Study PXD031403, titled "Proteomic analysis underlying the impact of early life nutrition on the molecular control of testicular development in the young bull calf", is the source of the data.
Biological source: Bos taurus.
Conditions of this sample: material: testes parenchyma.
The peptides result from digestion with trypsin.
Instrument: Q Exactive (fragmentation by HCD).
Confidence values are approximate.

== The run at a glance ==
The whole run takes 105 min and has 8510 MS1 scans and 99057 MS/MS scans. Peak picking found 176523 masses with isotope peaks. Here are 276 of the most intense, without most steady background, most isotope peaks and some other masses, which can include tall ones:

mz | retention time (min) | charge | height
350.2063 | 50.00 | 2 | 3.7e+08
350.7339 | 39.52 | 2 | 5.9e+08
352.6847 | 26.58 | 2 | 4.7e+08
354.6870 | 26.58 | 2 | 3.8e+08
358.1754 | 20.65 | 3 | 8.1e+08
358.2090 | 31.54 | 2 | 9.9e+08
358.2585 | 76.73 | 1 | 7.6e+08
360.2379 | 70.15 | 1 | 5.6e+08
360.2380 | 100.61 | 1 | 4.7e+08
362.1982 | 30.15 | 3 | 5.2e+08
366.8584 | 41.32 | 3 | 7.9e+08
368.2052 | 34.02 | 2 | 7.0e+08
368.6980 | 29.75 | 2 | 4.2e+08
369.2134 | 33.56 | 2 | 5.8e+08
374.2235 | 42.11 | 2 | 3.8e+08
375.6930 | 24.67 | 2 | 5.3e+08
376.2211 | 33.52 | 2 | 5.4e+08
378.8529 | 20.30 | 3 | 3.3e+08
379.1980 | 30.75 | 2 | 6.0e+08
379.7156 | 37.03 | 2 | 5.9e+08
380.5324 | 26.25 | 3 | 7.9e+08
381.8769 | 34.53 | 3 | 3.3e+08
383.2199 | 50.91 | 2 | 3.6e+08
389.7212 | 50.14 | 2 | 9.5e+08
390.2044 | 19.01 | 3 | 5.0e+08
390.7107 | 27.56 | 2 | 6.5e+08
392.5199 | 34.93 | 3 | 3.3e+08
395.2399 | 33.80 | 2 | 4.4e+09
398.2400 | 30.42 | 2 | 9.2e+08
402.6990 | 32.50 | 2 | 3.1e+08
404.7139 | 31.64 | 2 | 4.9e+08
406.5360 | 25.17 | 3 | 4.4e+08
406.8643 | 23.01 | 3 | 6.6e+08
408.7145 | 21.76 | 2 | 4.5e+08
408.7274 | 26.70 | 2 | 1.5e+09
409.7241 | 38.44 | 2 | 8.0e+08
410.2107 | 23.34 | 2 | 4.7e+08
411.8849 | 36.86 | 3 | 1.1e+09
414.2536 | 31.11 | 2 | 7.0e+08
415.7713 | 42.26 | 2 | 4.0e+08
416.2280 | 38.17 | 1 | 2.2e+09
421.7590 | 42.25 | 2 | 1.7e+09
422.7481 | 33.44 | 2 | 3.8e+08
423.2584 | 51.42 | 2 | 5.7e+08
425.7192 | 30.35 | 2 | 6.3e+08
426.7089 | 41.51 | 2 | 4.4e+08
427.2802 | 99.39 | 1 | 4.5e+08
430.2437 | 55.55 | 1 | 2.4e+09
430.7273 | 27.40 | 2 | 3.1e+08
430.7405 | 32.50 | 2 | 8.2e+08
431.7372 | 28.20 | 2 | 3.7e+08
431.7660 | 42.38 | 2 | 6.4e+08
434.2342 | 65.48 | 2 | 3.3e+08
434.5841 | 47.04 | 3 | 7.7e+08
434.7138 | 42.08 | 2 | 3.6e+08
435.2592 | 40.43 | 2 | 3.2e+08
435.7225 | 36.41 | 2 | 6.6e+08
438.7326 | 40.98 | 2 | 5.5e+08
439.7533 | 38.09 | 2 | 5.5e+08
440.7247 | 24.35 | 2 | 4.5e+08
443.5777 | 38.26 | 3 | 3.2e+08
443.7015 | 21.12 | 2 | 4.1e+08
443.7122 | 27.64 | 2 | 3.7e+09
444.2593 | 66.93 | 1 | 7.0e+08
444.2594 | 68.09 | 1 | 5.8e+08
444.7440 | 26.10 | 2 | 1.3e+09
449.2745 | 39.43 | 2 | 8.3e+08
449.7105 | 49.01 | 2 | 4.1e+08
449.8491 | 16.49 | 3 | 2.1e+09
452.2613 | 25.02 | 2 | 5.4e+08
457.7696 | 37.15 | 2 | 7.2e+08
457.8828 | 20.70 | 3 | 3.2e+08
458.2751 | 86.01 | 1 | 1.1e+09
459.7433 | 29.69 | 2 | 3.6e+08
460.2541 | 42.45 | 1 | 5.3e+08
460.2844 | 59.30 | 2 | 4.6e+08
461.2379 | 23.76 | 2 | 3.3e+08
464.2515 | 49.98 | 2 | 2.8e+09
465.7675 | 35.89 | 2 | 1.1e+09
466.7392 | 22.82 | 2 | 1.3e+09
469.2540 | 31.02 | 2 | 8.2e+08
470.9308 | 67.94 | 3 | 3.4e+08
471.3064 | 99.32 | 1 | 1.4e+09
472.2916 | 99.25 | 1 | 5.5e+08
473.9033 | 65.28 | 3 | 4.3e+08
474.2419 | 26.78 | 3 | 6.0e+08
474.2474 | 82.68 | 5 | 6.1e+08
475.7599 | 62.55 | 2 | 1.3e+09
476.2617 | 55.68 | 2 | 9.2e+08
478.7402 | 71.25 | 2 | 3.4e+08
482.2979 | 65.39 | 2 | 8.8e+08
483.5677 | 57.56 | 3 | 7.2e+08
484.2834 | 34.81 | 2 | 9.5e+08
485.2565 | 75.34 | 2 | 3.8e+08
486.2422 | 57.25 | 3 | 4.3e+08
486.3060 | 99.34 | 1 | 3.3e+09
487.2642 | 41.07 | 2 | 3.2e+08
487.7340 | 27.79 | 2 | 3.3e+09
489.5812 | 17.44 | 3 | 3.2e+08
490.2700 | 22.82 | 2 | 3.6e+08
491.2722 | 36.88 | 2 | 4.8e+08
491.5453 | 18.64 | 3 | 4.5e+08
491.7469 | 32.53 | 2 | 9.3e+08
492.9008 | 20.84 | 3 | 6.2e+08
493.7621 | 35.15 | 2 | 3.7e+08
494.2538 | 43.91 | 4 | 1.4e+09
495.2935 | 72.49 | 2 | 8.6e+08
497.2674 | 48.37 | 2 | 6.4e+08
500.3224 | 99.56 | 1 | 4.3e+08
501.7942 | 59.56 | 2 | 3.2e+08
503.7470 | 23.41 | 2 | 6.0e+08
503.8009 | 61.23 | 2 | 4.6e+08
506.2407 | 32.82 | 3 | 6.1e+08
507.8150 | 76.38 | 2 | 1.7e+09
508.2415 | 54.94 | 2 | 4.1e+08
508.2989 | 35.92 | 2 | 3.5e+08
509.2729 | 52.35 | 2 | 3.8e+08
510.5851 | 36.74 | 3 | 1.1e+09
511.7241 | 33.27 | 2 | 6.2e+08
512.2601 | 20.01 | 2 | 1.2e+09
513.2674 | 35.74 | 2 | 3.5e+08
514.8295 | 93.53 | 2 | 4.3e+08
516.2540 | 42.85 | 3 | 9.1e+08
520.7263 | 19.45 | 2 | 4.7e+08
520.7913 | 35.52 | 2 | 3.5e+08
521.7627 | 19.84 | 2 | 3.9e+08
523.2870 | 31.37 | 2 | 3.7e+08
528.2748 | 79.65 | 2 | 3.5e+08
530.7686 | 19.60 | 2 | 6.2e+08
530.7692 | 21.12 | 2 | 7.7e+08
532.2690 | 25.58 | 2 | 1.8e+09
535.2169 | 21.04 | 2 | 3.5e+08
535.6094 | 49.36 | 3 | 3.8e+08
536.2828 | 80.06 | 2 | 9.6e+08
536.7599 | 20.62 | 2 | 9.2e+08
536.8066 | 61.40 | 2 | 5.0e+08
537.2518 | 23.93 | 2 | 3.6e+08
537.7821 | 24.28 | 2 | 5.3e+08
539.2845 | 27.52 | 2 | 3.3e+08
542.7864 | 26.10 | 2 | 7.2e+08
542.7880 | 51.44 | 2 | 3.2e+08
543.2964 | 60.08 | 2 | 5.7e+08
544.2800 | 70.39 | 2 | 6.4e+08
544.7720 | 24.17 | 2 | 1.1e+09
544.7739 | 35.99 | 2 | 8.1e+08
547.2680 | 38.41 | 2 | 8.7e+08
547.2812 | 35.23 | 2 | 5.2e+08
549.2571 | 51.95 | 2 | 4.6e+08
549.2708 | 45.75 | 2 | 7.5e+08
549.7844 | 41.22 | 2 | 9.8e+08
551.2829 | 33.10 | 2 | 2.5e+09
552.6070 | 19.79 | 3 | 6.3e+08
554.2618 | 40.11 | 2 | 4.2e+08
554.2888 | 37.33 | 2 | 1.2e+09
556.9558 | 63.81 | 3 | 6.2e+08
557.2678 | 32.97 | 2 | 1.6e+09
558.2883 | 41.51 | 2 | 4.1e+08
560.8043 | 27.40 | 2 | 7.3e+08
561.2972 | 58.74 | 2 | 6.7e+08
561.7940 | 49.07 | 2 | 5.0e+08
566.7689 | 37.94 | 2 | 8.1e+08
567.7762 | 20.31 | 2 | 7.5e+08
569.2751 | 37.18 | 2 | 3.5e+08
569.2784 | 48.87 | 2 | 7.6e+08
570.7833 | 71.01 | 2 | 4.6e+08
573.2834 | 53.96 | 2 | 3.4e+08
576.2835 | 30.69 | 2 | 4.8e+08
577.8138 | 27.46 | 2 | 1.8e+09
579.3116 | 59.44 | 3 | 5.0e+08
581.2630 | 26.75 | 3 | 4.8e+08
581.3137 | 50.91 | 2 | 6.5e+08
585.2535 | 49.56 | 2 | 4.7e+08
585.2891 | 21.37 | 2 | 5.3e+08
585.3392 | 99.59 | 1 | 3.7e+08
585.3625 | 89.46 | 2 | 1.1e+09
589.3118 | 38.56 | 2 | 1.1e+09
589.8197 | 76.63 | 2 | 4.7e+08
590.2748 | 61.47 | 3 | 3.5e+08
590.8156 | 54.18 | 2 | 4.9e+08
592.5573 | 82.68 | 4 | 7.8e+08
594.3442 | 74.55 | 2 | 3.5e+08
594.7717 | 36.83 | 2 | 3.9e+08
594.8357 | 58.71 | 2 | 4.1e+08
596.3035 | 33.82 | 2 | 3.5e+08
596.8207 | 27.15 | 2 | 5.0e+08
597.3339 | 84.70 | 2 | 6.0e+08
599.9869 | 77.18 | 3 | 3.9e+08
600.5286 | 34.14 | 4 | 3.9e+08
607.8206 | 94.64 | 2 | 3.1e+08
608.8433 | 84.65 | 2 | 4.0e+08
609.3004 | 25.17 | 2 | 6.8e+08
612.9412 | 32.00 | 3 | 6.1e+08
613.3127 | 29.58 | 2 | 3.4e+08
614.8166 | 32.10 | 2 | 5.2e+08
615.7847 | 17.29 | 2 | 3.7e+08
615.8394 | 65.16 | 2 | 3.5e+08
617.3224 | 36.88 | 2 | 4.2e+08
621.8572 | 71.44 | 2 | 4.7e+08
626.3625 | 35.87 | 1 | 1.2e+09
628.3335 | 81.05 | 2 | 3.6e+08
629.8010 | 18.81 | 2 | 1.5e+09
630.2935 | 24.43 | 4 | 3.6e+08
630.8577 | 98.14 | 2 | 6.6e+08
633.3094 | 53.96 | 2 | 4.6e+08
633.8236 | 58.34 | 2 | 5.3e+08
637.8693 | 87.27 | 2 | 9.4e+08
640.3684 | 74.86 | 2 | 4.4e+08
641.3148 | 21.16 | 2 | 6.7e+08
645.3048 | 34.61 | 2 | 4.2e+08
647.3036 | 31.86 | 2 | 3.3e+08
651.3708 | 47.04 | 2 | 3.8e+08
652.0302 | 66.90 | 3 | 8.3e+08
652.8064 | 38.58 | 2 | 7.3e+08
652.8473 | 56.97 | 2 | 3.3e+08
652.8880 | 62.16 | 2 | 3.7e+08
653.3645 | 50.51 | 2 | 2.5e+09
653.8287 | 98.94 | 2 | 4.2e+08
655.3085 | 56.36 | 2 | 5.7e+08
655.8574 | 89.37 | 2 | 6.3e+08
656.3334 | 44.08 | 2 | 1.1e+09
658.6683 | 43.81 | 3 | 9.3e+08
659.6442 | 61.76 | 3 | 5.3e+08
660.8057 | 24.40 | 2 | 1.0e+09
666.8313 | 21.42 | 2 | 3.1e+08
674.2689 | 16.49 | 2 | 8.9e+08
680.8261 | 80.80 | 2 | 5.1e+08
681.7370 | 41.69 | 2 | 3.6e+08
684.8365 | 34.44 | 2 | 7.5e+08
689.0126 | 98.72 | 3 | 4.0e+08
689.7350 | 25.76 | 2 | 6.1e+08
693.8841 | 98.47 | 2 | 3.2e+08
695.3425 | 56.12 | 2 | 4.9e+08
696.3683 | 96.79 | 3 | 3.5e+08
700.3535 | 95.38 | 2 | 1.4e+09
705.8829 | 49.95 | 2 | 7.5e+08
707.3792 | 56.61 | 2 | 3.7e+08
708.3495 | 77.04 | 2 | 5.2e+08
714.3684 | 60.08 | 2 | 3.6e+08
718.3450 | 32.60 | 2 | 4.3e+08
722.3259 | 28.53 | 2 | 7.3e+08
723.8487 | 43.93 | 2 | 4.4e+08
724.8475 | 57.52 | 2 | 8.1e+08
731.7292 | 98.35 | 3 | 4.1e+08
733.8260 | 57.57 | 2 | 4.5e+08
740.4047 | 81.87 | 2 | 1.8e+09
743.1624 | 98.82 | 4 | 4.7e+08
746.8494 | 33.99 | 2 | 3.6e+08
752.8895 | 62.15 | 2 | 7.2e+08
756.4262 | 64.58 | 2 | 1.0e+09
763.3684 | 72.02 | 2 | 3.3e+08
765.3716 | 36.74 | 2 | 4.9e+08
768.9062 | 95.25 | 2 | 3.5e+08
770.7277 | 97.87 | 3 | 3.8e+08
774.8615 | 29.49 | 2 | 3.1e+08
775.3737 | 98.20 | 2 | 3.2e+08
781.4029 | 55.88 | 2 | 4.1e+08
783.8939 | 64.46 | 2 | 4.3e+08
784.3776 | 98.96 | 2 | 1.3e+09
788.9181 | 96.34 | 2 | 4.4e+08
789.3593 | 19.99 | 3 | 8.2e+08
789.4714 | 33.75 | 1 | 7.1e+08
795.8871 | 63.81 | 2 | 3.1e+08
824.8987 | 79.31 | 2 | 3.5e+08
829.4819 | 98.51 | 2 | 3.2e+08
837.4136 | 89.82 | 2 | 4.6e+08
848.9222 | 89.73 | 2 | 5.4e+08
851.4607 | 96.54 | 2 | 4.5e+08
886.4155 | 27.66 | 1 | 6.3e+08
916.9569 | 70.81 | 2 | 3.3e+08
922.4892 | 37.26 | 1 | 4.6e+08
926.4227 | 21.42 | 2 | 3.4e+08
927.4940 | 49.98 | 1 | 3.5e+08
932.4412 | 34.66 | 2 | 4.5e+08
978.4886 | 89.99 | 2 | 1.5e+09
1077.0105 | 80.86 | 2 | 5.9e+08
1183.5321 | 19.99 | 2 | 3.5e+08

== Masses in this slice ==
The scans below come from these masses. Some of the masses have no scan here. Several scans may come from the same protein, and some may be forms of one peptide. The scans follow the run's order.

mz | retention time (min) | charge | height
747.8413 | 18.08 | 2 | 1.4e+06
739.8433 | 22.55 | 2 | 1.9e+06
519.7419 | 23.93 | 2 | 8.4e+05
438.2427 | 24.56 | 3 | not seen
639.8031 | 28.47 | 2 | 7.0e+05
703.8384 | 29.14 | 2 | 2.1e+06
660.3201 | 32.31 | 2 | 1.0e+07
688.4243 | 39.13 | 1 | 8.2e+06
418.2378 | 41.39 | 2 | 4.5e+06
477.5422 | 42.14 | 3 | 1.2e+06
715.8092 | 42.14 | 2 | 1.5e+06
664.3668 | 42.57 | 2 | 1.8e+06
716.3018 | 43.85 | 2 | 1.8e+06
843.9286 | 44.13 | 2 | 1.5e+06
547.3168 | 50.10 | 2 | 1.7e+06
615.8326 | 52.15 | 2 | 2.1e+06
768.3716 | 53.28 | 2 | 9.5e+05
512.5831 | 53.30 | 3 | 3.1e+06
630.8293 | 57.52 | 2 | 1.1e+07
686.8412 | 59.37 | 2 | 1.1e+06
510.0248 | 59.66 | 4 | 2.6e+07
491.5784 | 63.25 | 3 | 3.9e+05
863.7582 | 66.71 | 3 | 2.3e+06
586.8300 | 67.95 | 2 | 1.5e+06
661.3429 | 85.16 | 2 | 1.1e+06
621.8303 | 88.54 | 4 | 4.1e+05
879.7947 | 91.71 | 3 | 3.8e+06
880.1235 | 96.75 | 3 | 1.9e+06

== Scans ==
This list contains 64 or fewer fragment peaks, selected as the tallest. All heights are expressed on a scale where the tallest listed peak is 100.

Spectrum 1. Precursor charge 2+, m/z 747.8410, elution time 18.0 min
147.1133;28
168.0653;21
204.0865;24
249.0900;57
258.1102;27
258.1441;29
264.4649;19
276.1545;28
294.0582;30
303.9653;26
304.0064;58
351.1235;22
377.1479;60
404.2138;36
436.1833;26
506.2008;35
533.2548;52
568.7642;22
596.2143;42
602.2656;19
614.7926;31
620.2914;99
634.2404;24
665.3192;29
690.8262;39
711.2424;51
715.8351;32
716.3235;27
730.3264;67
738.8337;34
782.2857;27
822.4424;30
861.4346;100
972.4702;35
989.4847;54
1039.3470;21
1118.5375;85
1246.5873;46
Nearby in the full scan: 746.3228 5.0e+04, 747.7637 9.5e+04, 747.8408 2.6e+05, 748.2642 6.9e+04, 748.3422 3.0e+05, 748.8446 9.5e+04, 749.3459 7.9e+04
Top candidate: M[+15.9949]TQEQLQSEQEK
P(correct): 0.99
From: ELKS/RAB6-interacting/CAST family member 1 (ERC1, A0A3Q1NKD1)
Labelled peaks: 147.11 y1, 249.09 b2, 258.11 internal QE, 258.14 y2-H2O, 276.15 y2, 377.15 b3, 404.21 y3, 506.20 b4, 533.25 y4, 614.79 y10-H2O 2+, 620.29 y5, 634.24 b5, 665.32 y11-H2O 2+, 715.84 p-CH4SO 2+, 730.33 y6-H2O, 738.83 p-H2O 2+, 861.43 y7, 972.47 y8-NH3, 989.48 y8, 1118.54 y9, 1246.59 y10

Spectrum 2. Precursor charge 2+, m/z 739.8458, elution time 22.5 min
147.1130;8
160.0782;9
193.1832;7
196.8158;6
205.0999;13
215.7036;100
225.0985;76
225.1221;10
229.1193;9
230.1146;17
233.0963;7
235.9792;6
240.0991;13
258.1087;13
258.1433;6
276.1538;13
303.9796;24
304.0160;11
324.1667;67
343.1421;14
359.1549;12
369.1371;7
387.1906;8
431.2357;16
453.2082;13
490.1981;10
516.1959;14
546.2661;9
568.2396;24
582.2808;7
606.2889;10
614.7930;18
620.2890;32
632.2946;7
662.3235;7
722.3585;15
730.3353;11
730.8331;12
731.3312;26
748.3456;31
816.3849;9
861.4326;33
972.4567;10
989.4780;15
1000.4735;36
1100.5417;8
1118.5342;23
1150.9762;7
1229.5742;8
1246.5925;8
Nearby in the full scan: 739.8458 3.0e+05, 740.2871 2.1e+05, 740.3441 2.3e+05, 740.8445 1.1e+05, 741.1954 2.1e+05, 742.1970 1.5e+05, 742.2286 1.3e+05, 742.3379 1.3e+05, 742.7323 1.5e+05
Compared with scan 1, the neutral mass is about 15.99 Da lighter. Recurring here: scan 1's y1, y2, y5, y7, y9 and y10. Shifted by that mass: scan 1's b2 to 233.10, b4 to 490.20.
Top candidate: MTQEQLQSEQEK
P(correct): 0.99
From: ELKS/RAB6-interacting/CAST family member 1 (ERC1, A0A3Q1NKD1)
Labelled peaks: 147.11 y1, 205.10 a2, 233.10 b2, 258.14 y2-H2O, 276.15 y2, 343.14 b3-H2O, 359.15 internal TQE, 387.19 y3-NH3, 490.20 b4, 614.79 y10-H2O 2+, 620.29 y5, 730.34 y6-H2O, 730.83 p-H2O 2+, 731.33 b6, 748.35 y6, 861.43 y7, 972.46 y8-NH3, 1118.53 y9, 1229.57 y10-NH3, 1246.59 y10

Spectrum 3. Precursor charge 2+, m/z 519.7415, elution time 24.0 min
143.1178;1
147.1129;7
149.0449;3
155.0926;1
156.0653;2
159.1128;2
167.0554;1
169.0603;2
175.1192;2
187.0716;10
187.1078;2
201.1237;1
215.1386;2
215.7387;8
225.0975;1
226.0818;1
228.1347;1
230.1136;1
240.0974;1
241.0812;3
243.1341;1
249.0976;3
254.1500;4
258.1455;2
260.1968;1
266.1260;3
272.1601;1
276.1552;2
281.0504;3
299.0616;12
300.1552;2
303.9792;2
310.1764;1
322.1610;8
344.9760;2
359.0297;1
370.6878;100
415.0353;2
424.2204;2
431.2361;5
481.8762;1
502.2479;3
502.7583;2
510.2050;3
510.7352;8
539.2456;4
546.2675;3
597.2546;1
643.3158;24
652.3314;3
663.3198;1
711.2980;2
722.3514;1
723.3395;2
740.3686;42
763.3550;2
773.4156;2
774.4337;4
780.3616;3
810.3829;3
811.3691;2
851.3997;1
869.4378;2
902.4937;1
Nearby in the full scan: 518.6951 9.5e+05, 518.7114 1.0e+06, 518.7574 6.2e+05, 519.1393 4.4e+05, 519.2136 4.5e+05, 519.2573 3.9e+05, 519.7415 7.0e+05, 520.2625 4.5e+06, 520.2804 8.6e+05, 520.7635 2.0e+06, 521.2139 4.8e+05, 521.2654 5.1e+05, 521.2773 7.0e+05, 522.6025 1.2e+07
Top candidate: QEEIDNYK
P(correct): 0.90
From: ELKS/RAB6-interacting/CAST family member 1 (ERC1, A0A3Q1NKD1)
Labelled peaks: 147.11 y1, 230.11 a2, 240.10 b2-H2O, 241.08 b2-NH3, 310.18 y2, 424.22 y3, 510.74 p-H2O 2+, 539.25 y4, 597.25 b5-H2O, 652.33 y5, 711.30 b6-H2O
Another precursor seems to contribute: EGIPPDQQR, 2+, precursor 520.26. Ions: 175.12 y1, 187.07 b2, 300.16 b3, 431.24 y3, 546.27 y4, 643.32 y5, 740.37 y6

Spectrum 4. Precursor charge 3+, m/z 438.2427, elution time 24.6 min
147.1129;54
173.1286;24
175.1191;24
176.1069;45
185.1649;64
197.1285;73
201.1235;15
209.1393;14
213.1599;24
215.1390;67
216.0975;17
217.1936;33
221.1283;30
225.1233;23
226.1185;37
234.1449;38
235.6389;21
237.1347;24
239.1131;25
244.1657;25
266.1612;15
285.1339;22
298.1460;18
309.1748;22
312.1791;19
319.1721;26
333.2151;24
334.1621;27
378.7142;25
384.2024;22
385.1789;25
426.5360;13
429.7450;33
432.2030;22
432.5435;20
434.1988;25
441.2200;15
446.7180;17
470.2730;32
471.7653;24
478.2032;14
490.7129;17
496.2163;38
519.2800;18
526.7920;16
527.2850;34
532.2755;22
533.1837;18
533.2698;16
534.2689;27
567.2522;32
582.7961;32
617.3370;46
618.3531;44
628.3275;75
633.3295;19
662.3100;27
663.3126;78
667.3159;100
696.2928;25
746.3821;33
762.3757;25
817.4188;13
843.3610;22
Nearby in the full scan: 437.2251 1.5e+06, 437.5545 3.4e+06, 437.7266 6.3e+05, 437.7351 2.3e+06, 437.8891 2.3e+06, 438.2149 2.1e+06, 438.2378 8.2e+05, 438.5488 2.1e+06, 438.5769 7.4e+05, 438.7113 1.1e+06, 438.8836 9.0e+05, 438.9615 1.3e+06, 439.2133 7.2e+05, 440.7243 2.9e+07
Top candidate: ELQSVKPSEAPK
P(correct): 0.90
From: G-patch domain and KOW motifs-containing protein (GPKOW, A0A3Q1LQN8)
Labelled peaks: 147.11 y1, 215.14 a2, 225.12 b2-H2O, 244.17 y2, 378.71 y7 2+, 471.77 y9 2+, 526.79 y10-H2O 2+, 527.29 y10-NH3 2+, 628.33 y6
Another precursor seems to contribute: HTEQAEFHVSK, 3+, precursor 438.21. Ions: 234.14 y2, 239.11 b2, 333.22 y3, 470.27 y4, 496.22 b4, 567.25 b5, 617.34 y5, 696.29 b6, 746.38 y6, 817.42 y7, 843.36 b7

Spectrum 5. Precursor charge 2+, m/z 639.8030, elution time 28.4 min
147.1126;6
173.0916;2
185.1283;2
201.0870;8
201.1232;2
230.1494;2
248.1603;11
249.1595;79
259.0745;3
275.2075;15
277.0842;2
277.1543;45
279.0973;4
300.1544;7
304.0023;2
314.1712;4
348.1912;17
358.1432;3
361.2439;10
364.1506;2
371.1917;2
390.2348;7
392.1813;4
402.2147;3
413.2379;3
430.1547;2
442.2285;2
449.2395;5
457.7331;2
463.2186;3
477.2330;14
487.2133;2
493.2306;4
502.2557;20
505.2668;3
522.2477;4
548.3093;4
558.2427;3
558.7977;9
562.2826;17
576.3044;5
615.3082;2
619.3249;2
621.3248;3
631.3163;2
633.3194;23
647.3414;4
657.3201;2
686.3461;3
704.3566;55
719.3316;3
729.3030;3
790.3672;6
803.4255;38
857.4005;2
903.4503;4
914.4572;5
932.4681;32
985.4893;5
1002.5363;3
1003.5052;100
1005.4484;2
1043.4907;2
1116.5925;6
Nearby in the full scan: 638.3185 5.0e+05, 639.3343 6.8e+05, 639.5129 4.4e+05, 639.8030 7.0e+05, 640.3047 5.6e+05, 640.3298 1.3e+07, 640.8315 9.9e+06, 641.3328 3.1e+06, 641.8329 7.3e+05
Top candidate: EM[+15.9949]VLAQEESAR
P(correct): 0.85
From: ELKS/RAB6-interacting/CAST family member 1 (ERC1, A0A3Q1NKD1)
Labelled peaks: 259.07 b2-H2O, 277.08 b2, 358.14 b3-H2O, 719.33 y6, 790.37 y7, 903.45 y8, 985.49 y9-NH3
Another precursor seems to contribute: YLAEVAAGDDKK, 2+, precursor 640.33. Ions: 147.11 y1, 275.21 y2, 277.15 b2, 348.19 b3, 390.23 y3, 477.23 b4, 562.28 y5, 576.30 b5, 633.32 y6, 647.34 b6, 704.36 y7, 803.43 y8, 932.47 y9, 1003.51 y10, 1005.45 b10, 1116.59 y11

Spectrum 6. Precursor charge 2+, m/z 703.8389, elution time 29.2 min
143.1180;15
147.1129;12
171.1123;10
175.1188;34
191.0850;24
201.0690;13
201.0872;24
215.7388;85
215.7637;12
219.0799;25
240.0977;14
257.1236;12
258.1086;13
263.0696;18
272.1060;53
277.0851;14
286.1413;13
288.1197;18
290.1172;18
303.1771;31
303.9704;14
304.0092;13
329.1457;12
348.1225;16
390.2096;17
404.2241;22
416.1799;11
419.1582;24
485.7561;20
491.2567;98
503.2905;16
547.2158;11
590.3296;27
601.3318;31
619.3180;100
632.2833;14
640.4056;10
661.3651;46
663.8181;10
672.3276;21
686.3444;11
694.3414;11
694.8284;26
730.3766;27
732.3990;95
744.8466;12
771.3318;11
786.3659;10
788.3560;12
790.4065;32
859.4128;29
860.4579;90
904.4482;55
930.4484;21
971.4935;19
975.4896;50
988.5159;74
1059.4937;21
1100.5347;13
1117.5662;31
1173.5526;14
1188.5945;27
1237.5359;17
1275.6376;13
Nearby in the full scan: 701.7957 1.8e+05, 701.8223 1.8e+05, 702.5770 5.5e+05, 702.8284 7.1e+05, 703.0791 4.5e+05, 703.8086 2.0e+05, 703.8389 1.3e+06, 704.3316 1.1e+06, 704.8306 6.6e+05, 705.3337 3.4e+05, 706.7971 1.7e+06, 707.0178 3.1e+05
Top candidate: MSAEQQLQSTQR
P(correct): 0.99
From: TRAF3 interacting protein 3 (TRAF3IP3, F6RMH4)
Labelled peaks: 175.12 y1, 191.09 a2, 201.07 b2-H2O, 201.09 internal AE, 219.08 b2, 240.10 internal EQ-H2O, 257.12 internal QQ, 258.11 internal EQ, 272.11 b3-H2O, 288.12 internal SAE, 290.12 b3, 303.18 y2, 329.15 internal AEQ, 404.22 y3, 416.18 internal SAEQ, 419.16 b4, 485.76 y8-H2O 2+, 491.26 y4, 547.22 b5, 619.32 y5, 694.83 p-H2O 2+, 732.40 y6, 771.33 b7-NH3, 788.36 b7, 860.46 y7, 971.49 y8-NH3, 988.52 y8, 1100.53 y9-NH3, 1117.57 y9, 1188.59 y10, 1275.64 y11
Another precursor seems to contribute: AVDM[+15.9949]ANEASLSGAR, 2+, precursor 704.33. Ions: 171.11 b2, 286.14 b3, 390.21 y4, 503.29 y5, 661.37 y7, 790.41 y8, 904.45 y9, 975.49 y10

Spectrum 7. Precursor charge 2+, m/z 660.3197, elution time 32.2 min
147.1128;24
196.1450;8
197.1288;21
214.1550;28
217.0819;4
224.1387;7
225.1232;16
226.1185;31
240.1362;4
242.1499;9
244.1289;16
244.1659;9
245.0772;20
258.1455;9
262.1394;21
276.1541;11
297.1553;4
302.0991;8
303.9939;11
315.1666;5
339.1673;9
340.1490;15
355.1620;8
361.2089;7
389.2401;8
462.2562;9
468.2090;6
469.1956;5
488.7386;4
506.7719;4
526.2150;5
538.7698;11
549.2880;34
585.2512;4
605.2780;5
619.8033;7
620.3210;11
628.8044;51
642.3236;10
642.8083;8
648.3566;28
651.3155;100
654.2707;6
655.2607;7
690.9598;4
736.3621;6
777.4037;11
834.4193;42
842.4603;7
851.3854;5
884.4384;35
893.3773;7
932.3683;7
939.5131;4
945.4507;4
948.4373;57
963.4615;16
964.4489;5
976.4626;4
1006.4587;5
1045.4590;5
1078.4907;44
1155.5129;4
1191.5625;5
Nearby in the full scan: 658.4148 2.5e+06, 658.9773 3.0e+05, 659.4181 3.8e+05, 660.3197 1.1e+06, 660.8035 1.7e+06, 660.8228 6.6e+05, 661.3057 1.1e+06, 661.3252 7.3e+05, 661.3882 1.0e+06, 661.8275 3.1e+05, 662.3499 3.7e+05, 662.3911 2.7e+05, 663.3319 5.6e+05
Top candidate: QLDEGEVSTVDK
P(correct): 0.99
From: Prolyl 4-hydroxylase subunit alpha-1 (P4HA1, Q1RMU3)
Labelled peaks: 147.11 y1, 214.16 a2, 217.08 internal DE-CO, 224.14 b2-H2O, 225.12 b2-NH3, 242.15 b2, 244.13 y2-H2O, 245.08 internal DE, 262.14 y2, 302.10 internal DEG, 339.17 b3-H2O, 340.15 b3-NH3, 361.21 y3, 462.26 y4, 468.21 b4-H2O, 469.20 b4-NH3, 526.22 b5-NH3, 549.29 y5, 648.36 y6, 651.32 p-H2O 2+, 654.27 b6-H2O, 655.26 b6-NH3, 777.40 y7, 834.42 y8, 945.45 y9-H2O, 963.46 y9, 1078.49 y10, 1155.51 b11-H2O

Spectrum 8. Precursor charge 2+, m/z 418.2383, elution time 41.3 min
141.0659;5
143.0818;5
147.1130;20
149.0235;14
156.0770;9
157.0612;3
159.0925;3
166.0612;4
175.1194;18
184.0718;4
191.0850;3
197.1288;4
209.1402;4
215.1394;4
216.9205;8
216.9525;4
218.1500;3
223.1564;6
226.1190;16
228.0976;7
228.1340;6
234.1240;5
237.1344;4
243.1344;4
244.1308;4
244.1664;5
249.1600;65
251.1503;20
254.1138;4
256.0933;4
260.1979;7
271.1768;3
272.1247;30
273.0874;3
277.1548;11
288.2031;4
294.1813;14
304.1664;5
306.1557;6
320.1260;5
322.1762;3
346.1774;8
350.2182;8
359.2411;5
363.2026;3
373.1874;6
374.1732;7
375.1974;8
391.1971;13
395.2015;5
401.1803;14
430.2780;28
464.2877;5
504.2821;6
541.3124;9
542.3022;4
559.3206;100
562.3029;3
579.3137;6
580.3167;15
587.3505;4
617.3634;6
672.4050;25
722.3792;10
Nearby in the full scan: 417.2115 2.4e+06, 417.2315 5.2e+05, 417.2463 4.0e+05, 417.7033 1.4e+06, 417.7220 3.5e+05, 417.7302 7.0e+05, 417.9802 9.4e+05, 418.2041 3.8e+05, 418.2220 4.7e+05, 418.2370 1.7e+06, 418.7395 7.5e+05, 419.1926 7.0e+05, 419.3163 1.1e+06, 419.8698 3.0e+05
Top candidate: YLEAAIR
P(correct): 0.50
Runners-up: YLEAALR (confidence 0.25); YIEAAIR (confidence 0.25)
From: ATP-dependent RNA helicase DHX15 (DHX15, A5D7D9)
Labelled peaks for the leading candidate: 143.08 internal AA, 175.12 y1, 215.14 internal LE-CO, 243.13 internal LE, 249.16 a2, 254.11 internal EAA-H2O, 271.18 y2-NH3, 272.12 internal EAA, 277.15 b2, 288.20 y2, 359.24 y3, 430.28 y4, 541.31 y5-H2O, 559.32 y5, 672.41 y6

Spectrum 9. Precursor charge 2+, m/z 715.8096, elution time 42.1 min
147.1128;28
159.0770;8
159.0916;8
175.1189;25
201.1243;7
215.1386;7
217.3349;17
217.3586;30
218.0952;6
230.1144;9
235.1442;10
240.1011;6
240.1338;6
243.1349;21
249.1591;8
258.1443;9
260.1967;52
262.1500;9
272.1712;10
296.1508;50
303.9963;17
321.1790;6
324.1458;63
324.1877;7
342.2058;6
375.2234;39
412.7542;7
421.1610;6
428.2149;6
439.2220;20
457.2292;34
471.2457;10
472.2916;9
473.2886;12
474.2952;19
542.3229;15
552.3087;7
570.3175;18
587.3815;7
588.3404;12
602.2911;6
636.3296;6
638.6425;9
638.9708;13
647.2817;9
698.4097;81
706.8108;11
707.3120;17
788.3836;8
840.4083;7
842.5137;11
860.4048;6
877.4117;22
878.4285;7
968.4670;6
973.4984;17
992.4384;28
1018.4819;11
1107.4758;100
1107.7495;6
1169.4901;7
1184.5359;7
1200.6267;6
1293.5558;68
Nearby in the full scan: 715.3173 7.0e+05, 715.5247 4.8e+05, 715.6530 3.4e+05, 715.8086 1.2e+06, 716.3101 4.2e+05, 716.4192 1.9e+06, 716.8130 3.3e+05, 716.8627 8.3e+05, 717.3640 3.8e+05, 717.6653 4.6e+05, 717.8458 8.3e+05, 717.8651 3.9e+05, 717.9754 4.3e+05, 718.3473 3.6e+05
Top candidate: HWDDC[+57.0215]ELNVSR
P(correct): 0.99
From: Histidine-rich glycoprotein (BTHRG, Q9BGU1)
Labelled peaks: 159.09 imm. W, 175.12 y1, 262.15 y2, 296.15 a2, 324.15 b2, 421.16 b3-H2O, 439.22 y7 2+, 588.34 y5, 647.28 y10 2+, 706.81 p-H2O 2+, 707.31 p-H2O 2+ isotope, 860.40 y7-NH3, 877.41 y7, 992.44 y8, 1107.48 y9, 1169.49 b9, 1293.56 y10

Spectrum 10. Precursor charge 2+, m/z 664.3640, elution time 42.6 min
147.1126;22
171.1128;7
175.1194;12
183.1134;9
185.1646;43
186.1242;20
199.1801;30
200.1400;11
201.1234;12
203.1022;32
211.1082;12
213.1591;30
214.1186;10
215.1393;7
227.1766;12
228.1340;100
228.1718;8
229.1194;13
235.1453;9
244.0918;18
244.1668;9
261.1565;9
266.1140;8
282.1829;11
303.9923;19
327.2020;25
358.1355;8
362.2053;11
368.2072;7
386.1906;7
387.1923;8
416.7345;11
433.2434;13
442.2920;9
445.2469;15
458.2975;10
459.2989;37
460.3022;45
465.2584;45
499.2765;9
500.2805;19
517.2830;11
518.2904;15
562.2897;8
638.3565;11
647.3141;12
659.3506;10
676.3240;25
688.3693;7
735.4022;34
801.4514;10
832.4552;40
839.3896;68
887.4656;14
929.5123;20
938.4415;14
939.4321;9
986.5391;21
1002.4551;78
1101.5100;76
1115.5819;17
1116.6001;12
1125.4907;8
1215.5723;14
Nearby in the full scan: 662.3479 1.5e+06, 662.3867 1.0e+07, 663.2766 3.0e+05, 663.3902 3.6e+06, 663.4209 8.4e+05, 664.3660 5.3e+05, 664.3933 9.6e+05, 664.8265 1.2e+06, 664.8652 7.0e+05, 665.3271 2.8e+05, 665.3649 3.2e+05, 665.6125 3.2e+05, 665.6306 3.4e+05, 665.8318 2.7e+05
Top candidate: LVEGPPPPPEAPK
P(correct): 0.99
From: Large ribosomal subunit protein uL22m (MRPL22, Q3SZX5)
Labelled peaks: 147.11 y1, 185.16 a2, 213.16 b2, 244.17 y2, 368.21 y7 2+, 416.73 y8 2+, 465.26 y9 2+, 638.36 y6, 735.40 y7, 832.46 y8, 929.51 y9, 986.54 y10, 1115.58 y11
Another precursor seems to contribute: INVYYNEATGGK, 2+, precursor 664.83. Ions: 228.13 b2, 261.16 y3, 327.20 b3, 362.21 y4, 433.24 y5, 562.29 y6, 676.32 y7, 839.39 y8, 1002.46 y9, 1215.57 y11

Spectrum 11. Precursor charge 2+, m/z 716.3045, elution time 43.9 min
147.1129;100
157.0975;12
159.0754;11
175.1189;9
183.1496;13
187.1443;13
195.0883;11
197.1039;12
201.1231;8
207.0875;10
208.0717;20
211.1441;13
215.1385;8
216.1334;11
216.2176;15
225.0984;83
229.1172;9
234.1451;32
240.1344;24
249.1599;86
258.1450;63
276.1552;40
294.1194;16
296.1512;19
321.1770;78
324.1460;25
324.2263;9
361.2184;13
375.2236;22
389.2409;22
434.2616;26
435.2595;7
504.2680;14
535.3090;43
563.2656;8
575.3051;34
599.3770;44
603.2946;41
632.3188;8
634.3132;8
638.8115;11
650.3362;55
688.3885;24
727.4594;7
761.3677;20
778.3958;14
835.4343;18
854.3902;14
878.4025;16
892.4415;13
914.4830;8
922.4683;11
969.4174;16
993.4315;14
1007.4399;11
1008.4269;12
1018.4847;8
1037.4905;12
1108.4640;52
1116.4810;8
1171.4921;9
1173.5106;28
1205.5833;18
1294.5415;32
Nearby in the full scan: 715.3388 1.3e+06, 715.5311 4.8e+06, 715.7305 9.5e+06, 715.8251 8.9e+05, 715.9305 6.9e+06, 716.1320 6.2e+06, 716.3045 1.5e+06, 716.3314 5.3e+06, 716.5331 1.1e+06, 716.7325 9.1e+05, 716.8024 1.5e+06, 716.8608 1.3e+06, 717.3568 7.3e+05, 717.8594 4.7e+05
Compared with scan 9, the neutral mass is about 0.99 Da heavier. The peaks in common include scan 9's b2 and y1. Shifted by that mass: that scan's y7 to 878.40, y8 to 993.43, y9 to 1108.46, y10 to 1294.54.
Top candidate: HWDDC[+57.0215]ELN[+0.9840]VSR
P(correct): 0.80
From: Histidine-rich glycoprotein (BTHRG, Q9BGU1), if the peptide is right
Labelled peaks: 175.12 y1, 296.15 a2, 324.15 b2, 361.22 y3, 878.40 y7, 993.43 y8, 1108.46 y9, 1294.54 y10

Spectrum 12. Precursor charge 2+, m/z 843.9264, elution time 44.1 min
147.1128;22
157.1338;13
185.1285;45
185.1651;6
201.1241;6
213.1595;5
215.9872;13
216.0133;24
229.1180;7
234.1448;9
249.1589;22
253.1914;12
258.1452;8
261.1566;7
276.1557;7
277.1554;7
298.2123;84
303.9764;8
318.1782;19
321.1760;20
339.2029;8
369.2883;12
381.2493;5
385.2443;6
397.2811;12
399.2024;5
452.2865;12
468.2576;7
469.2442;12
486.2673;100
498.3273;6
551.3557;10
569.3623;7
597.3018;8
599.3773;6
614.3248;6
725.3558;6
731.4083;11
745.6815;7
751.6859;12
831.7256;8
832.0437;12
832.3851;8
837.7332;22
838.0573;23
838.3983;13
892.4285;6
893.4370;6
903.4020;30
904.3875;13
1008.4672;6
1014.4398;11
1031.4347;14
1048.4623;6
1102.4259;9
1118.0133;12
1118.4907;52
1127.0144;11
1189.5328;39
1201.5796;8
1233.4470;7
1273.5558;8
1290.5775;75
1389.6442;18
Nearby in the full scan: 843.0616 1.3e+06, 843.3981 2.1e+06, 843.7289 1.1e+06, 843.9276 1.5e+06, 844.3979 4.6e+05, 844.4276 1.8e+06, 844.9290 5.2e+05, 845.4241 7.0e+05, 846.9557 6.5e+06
Top candidate: ALLVTASQC[+57.0215]Q[+0.9840]QPAGNK
P(correct): 0.90
Runners-up: ALLVTASQC[+57.0215]QQ[+0.9840]PAGNK (confidence 0.05)
From: Adenylyl cyclase-associated protein 1 (CAP1, Q3SYV4)
Labelled peaks for the leading candidate: 147.11 y1, 157.13 a2, 185.13 b2, 185.17 internal LV-CO, 201.12 internal VT, 213.16 internal LV, 261.16 y2, 298.21 b3, 318.18 y3, 369.29 a4, 385.24 internal LVTA, 397.28 b4, 469.24 y5-NH3, 486.27 y5, 498.33 b5, 551.36 b6-H2O, 569.36 b6, 597.30 y6-NH3, 614.32 y6, 903.40 y8, 1014.44 y9-NH3, 1118.49 y10, 1189.53 y11, 1201.58 b11, 1273.56 y12-NH3, 1290.58 y12, 1389.64 y13

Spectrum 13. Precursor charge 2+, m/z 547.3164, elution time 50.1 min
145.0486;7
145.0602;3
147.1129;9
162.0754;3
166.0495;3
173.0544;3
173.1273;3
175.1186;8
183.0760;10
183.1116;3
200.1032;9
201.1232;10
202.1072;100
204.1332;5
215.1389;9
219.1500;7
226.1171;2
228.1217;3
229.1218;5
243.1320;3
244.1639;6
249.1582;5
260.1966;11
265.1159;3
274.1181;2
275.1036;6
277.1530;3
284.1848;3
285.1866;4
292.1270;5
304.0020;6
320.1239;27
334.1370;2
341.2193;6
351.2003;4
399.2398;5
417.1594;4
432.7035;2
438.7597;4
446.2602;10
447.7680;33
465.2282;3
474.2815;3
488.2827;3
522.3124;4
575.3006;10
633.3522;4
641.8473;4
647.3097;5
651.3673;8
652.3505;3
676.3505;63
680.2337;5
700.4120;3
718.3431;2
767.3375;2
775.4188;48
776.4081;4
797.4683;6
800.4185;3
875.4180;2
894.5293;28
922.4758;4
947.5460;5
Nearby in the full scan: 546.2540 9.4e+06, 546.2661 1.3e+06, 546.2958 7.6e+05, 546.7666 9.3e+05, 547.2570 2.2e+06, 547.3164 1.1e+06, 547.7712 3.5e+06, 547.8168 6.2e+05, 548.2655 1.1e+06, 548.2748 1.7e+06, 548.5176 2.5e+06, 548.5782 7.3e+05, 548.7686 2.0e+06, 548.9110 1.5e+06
Top candidate: AQPPLELTPK
P(correct): 0.99
From: Arf-GAP with SH3 domain, ANK repeat and PH domain-containing protein 1 (ASAP1, O97902)
Labelled peaks: 147.11 y1, 183.08 b2-NH3, 200.10 b2, 244.16 y2, 399.24 y7 2+, 438.76 y8-H2O 2+, 447.77 y8 2+, 700.41 y6, 797.47 y7, 894.53 y8
Another precursor seems to contribute: DGFVTEGELK, 2+, precursor 547.77. Ions: 173.05 b2, 260.20 y2, 320.12 b3, 446.26 y4, 575.30 y5, 676.35 y6, 775.42 y7

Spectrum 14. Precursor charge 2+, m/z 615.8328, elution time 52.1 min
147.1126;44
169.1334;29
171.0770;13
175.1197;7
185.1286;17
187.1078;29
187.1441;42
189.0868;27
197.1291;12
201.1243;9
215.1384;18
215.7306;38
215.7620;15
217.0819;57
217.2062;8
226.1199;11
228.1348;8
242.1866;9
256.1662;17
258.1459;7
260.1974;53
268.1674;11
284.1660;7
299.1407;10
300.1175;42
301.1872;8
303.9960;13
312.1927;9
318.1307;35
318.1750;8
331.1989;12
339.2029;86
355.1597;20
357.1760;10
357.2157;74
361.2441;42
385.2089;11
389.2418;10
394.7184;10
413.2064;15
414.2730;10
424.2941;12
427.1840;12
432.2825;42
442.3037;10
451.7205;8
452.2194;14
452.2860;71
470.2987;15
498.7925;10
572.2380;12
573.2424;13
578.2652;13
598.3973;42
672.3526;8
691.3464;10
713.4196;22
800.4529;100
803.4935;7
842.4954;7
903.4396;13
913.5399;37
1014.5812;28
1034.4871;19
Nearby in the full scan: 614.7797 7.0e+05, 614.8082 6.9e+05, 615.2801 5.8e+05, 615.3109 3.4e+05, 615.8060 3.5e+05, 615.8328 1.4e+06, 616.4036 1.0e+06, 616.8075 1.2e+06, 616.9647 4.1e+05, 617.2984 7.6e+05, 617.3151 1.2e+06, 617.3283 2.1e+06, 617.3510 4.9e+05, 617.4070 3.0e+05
Top candidate: SETISVPQEIK
P(correct): 0.99
From: Molybdopterin synthase sulfur carrier subunit (MOCS2, A0AAF7A994)
Labelled peaks: 147.11 y1, 189.09 a2, 217.08 b2, 242.19 y2-H2O, 260.20 y2, 300.12 b3-H2O, 318.13 b3, 355.16 internal PQE, 357.22 y6 2+, 389.24 y3, 413.21 b4-H2O, 498.79 y9-H2O 2+, 713.42 y6, 800.45 y7, 913.54 y8, 1014.58 y9

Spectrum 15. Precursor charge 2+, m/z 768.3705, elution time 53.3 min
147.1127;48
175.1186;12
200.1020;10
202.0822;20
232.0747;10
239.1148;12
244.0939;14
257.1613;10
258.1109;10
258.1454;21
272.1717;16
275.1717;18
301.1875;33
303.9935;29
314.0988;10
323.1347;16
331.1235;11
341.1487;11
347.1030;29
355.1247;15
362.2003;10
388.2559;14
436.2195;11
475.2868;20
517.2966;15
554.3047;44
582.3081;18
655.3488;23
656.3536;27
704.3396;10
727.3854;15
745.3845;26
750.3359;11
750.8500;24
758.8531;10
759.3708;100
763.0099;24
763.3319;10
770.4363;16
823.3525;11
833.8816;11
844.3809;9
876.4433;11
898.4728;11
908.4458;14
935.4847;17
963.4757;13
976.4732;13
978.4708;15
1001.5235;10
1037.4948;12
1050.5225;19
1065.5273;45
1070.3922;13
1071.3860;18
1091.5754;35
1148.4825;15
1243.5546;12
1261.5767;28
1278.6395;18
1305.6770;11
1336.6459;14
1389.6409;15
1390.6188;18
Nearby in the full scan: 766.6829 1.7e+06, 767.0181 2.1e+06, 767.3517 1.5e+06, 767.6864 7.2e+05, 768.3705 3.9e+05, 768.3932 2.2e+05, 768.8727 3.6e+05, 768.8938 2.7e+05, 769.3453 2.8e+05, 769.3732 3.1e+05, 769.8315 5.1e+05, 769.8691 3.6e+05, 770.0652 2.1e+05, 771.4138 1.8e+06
Top candidate: EQDLDFRDELQK
P(correct): 0.99
From: TRAF3 interacting protein 3 (TRAF3IP3, F6RMH4)
Labelled peaks: 147.11 y1, 257.16 y2-H2O, 258.11 b2, 258.15 y2-NH3, 275.17 y2, 355.12 b3-H2O, 388.26 y3, 517.30 y4, 582.31 y9 2+, 759.37 p-H2O 2+, 935.48 y7, 1050.52 y8, 1148.48 b9, 1243.55 b10-H2O, 1261.58 b10, 1278.64 y10, 1389.64 b11

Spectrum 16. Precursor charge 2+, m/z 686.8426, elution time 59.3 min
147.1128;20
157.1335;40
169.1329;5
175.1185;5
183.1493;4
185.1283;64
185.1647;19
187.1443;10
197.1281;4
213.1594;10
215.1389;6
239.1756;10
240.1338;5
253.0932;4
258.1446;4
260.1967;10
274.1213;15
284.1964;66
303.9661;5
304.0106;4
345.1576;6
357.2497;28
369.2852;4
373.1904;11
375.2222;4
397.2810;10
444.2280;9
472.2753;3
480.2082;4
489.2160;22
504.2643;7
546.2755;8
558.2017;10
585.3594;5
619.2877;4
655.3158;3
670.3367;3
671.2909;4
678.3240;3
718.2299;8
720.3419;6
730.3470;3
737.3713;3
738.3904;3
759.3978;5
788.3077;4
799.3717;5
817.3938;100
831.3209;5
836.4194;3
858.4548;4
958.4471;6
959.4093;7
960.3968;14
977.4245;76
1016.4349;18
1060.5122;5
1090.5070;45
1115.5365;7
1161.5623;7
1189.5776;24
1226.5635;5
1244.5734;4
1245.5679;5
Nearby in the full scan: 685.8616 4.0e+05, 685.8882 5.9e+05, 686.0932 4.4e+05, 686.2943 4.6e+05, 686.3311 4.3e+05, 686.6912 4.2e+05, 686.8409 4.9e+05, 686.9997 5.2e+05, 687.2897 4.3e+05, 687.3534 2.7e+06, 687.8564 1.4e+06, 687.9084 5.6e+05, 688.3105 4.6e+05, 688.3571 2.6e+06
Top candidate: KEDWNDIDPIK
P(correct): 0.90
From: Polypeptide N-acetylgalactosaminyltransferase (GALNT2, E1BB48)
Labelled peaks: 147.11 y1, 240.13 b2-H2O, 258.14 b2, 260.20 y2, 357.25 y3, 472.28 y4, 585.36 y5, 678.32 p-NH3 2+, 1016.43 b8, 1115.54 y9, 1226.56 b10, 1244.57 y10, 1245.57 y10 isotope
Another precursor seems to contribute: AIVIC[+57.0215]PTDEDLK, 2+, precursor 687.36. Ions: 185.13 b2, 284.20 b3, 375.22 y3, 397.28 b4, 504.26 y4, 720.34 y6, 817.39 y7, 977.42 y8, 1090.51 y9, 1189.58 y10

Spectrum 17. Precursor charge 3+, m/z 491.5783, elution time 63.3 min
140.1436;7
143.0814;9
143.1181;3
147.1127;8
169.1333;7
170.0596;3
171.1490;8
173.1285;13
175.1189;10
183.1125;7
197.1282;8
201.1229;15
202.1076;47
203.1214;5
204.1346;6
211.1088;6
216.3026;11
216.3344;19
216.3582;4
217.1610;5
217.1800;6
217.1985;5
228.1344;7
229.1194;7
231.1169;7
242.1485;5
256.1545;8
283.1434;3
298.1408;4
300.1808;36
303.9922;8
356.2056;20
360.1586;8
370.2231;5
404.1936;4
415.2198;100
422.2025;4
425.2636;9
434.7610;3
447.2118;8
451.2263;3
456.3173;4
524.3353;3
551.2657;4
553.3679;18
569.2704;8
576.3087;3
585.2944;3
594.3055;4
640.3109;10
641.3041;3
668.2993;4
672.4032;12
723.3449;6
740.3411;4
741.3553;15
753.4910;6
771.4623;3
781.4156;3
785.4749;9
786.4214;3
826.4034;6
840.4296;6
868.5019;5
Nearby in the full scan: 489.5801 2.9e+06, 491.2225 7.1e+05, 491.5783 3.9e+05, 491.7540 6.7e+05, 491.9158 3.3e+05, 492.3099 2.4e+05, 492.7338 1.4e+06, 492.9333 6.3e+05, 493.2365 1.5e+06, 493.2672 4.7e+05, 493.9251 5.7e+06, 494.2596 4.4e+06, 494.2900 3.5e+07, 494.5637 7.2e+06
Top candidate: no confident match

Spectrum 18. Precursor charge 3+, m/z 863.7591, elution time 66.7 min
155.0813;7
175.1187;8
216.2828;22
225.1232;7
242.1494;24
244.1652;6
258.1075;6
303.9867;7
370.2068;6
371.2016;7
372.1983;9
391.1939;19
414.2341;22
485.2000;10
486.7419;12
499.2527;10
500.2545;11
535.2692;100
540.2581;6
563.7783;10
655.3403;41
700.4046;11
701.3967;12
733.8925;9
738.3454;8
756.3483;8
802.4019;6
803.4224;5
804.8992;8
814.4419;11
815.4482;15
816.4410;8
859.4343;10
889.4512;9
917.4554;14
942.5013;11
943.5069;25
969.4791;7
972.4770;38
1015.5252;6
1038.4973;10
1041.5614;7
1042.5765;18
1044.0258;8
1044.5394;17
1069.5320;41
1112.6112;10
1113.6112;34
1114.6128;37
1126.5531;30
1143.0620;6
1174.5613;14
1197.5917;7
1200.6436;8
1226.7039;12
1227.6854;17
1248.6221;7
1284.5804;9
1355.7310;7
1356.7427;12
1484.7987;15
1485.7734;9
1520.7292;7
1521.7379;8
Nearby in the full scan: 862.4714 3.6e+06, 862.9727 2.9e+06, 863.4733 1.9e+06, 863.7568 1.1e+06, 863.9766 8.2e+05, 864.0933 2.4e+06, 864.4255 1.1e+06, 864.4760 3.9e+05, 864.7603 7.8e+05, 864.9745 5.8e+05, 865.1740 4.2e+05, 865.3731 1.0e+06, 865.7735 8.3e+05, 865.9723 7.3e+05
Top candidate: LQGPEENAAKPEQVESQTLAM[+15.9949]FR
P(correct): 0.60
From: Perilipin (PLIN3, Q3SX32), if the peptide is right
Labelled peaks: 175.12 y1, 225.12 b2-NH3, 242.15 b2, 540.26 y4, 969.48 y8, 1174.56 y21 2+, 1197.59 y10

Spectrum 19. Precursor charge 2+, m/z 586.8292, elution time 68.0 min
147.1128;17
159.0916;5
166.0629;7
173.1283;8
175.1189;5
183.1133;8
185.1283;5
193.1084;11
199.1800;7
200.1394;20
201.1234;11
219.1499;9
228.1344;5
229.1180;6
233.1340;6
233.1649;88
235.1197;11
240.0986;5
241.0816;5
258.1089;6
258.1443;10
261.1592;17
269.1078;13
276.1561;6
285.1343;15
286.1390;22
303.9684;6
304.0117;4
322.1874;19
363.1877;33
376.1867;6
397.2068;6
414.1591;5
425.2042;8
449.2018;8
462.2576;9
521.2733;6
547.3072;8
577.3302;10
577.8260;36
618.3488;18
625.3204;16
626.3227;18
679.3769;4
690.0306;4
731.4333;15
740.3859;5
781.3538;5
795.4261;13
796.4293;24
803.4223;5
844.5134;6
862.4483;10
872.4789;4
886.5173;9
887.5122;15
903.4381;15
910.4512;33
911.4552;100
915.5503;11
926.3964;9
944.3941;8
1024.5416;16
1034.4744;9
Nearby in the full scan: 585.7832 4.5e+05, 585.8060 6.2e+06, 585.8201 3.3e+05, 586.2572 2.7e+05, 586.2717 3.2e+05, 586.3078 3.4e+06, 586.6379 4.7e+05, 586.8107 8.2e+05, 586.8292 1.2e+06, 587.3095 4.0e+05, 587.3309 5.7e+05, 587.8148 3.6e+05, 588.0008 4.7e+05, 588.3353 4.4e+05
Top candidate: QEALLAAISEK
P(correct): 0.99
From: ELKS/RAB6-interacting/CAST family member 1 (ERC1, A0A3Q1NKD1)
Labelled peaks: 147.11 y1, 240.10 b2-H2O, 241.08 b2-NH3, 258.11 b2, 258.14 y2-H2O, 276.16 y2, 363.19 y3, 425.20 b4-NH3, 547.31 y5, 577.83 p-H2O 2+, 618.35 y6, 679.38 b7-H2O, 731.43 y7, 844.51 y8, 915.55 y9

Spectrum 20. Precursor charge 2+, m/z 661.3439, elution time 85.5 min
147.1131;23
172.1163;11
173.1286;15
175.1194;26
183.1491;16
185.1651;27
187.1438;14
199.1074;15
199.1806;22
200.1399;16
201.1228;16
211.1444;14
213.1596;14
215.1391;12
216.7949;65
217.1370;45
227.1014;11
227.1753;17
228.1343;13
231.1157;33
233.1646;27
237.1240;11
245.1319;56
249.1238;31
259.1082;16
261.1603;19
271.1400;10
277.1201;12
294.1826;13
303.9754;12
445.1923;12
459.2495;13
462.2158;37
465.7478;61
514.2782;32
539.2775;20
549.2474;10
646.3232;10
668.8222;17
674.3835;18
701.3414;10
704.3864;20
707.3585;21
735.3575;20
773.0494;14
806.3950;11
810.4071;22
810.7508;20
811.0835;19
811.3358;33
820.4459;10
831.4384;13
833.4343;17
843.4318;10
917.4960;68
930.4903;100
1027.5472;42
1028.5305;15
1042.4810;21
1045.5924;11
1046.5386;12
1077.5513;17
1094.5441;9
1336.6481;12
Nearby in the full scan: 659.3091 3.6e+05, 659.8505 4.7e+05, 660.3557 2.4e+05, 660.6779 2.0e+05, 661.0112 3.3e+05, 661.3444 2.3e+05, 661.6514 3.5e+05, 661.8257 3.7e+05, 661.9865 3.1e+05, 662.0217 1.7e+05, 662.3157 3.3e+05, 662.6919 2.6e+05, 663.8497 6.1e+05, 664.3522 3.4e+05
Top candidate: MLFPESELSIR
P(correct): 0.99
From: Zinc transporter ZIP11 (SLC39A11, Q2YDD4)
Labelled peaks: 175.12 y1, 217.14 a2, 245.13 b2, 465.75 y8 2+, 539.28 y9 2+, 704.39 y6, 833.43 y7, 930.49 y8, 1077.55 y9

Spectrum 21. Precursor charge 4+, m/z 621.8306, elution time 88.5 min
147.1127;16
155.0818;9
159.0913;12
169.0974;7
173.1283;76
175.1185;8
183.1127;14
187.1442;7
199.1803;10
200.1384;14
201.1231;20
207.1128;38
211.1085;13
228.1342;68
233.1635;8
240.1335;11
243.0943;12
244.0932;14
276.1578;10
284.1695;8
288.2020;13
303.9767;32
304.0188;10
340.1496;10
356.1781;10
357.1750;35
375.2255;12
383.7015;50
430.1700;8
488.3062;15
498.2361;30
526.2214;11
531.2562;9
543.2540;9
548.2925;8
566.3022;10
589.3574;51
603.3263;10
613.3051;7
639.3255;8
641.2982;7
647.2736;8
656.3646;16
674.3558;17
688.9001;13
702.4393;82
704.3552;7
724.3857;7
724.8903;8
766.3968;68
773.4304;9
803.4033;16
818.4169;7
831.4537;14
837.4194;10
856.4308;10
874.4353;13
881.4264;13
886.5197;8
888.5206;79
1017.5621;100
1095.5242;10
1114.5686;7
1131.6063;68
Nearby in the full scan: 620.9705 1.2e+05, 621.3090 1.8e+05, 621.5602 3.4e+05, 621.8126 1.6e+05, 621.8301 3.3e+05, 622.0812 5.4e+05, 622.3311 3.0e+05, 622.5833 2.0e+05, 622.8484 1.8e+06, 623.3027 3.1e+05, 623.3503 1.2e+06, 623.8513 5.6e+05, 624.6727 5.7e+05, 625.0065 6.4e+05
Top candidate: SLFQDIHPVPAALTLDPGTAHQR
P(correct): 0.90
From: E3 ubiquitin-protein ligase TRIM62 (TRIM62, E1BK51)
Labelled peaks: 173.13 a2, 175.12 y1, 183.11 b2-H2O, 201.12 b2, 240.13 internal PAA, 357.18 internal QDI, 383.70 y7 2+, 603.33 b11 2+, 704.36 b6, 724.39 y14 2+, 724.89 y14 2+ isotope, 766.40 y7, 881.43 y8

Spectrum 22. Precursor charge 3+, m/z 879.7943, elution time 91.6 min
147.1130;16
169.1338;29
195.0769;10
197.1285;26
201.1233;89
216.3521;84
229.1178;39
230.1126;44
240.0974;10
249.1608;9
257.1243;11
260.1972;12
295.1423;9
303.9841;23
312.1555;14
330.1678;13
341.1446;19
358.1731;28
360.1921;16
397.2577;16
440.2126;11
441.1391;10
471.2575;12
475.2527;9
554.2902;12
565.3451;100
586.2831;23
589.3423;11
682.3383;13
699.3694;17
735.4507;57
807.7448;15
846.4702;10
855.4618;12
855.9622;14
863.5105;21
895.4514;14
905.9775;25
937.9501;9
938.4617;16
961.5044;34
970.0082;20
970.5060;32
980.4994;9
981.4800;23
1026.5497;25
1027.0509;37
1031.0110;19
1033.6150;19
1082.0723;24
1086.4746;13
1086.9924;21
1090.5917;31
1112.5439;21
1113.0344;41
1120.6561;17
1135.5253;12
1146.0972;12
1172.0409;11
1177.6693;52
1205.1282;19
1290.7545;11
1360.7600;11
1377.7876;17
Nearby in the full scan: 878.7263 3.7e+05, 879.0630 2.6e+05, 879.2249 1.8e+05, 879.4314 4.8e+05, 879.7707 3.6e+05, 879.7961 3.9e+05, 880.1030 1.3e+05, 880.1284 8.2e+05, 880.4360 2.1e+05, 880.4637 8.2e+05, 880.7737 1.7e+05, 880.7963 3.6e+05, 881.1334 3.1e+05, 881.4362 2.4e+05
Top candidate: DITQQLQTTC[+57.0215]ASLGSGLQGLPAHIK
P(correct): 0.99
From: Perilipin (PLIN3, Q3SX32)
Labelled peaks: 147.11 y1, 201.12 a2, 229.12 b2, 230.11 internal TQ, 257.12 internal QQ, 260.20 y2, 312.16 b3-H2O, 330.17 b3, 358.17 internal TQQ, 397.26 y3, 440.21 b4-H2O, 471.26 internal ITQQ, 565.35 y5, 586.28 b5, 589.34 y12 2+, 682.34 b6-NH3, 699.37 b6, 735.45 y7, 855.46 y17 2+, 855.96 y17 2+ isotope, 863.51 y8, 905.98 y18 2+, 961.50 y19-NH3 2+, 970.01 y19 2+, 970.51 y19 2+ isotope, 1026.55 y20 2+, 1027.05 y20 2+ isotope, 1033.62 y10, 1082.07 y21-NH3 2+, 1090.59 y21 2+, 1120.66 y11, 1146.10 y22-NH3 2+, 1177.67 y12, 1205.13 y23 2+, 1290.75 y13, 1360.76 y14-NH3, 1377.79 y14

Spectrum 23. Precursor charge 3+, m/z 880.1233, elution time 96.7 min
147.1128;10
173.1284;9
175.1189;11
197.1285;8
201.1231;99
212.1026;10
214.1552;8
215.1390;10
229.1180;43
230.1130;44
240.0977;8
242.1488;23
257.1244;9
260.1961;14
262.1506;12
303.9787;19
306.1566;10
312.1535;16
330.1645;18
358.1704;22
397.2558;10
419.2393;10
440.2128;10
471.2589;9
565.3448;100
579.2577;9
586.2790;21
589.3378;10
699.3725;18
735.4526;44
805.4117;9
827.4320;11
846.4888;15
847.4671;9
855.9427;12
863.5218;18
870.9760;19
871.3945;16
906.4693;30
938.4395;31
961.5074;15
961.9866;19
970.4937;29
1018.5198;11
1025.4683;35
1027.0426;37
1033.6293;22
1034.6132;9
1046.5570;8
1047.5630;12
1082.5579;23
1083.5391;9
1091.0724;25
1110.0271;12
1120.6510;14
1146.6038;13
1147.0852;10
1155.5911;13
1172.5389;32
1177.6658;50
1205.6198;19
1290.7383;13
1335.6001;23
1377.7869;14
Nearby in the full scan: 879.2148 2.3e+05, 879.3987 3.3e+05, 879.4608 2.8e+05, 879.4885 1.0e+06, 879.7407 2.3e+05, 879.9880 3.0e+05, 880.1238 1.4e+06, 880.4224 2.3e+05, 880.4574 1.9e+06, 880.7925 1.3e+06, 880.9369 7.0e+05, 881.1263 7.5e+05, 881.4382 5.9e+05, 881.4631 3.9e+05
Top candidate: not identified

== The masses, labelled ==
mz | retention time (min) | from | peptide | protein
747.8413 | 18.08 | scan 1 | M[+15.9949]TQEQLQSEQEK | ERC1
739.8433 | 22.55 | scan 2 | MTQEQLQSEQEK | ERC1
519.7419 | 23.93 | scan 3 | QEEIDNYK | ERC1
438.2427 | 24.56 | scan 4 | ELQSVKPSEAPK | GPKOW
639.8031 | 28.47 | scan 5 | EM[+15.9949]VLAQEESAR | ERC1
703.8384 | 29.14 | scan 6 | MSAEQQLQSTQR | TRAF3IP3
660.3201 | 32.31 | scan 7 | QLDEGEVSTVDK | P4HA1
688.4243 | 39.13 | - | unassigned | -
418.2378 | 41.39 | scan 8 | YLEAAIR (I or L uncertain) | DHX15
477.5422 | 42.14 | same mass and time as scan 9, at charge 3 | HWDDC[+57.0215]ELNVSR | BTHRG
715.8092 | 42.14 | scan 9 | HWDDC[+57.0215]ELNVSR | BTHRG
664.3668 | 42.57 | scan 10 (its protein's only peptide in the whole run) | LVEGPPPPPEAPK | MRPL22 (rests on one peptide)
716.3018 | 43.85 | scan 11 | HWDDC[+57.0215]ELN[+0.9840]VSR (uncertain) | BTHRG, if the peptide is right
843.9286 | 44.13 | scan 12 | ALLVTASQC[+57.0215]Q[+0.9840]QPAGNK (site uncertain) | CAP1
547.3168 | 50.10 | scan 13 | AQPPLELTPK | ASAP1
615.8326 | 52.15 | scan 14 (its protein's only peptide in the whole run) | SETISVPQEIK | MOCS2 (rests on one peptide)
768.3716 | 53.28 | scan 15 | EQDLDFRDELQK | TRAF3IP3
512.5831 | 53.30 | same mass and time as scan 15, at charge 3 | EQDLDFRDELQK | TRAF3IP3
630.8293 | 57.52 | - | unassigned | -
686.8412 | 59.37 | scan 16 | KEDWNDIDPIK | GALNT2
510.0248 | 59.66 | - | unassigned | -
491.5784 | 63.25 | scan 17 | unassigned | -
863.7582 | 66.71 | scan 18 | LQGPEENAAKPEQVESQTLAM[+15.9949]FR (uncertain) | PLIN3, if the peptide is right
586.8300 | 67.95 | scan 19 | QEALLAAISEK | ERC1
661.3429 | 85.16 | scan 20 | MLFPESELSIR | SLC39A11
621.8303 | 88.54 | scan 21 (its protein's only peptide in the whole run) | SLFQDIHPVPAALTLDPGTAHQR | TRIM62 (rests on one peptide)
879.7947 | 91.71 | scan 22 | DITQQLQTTC[+57.0215]ASLGSGLQGLPAHIK | PLIN3
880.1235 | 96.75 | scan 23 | unassigned | -

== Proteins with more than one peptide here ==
- Scans 1, 2, 3, 5 and 19: 4 peptides of ELKS/RAB6-interacting/CAST family member 1 (ERC1, A0A3Q1NKD1). These scans cover residues 644-651, 861-871, 932-942 and 1071-1082 of its 1120 residues.
- Scans 6 and 15: 2 peptides of TRAF3 interacting protein 3 (TRAF3IP3, F6RMH4). These scans cover residues 409-420 and 575-586 of its 666 residues.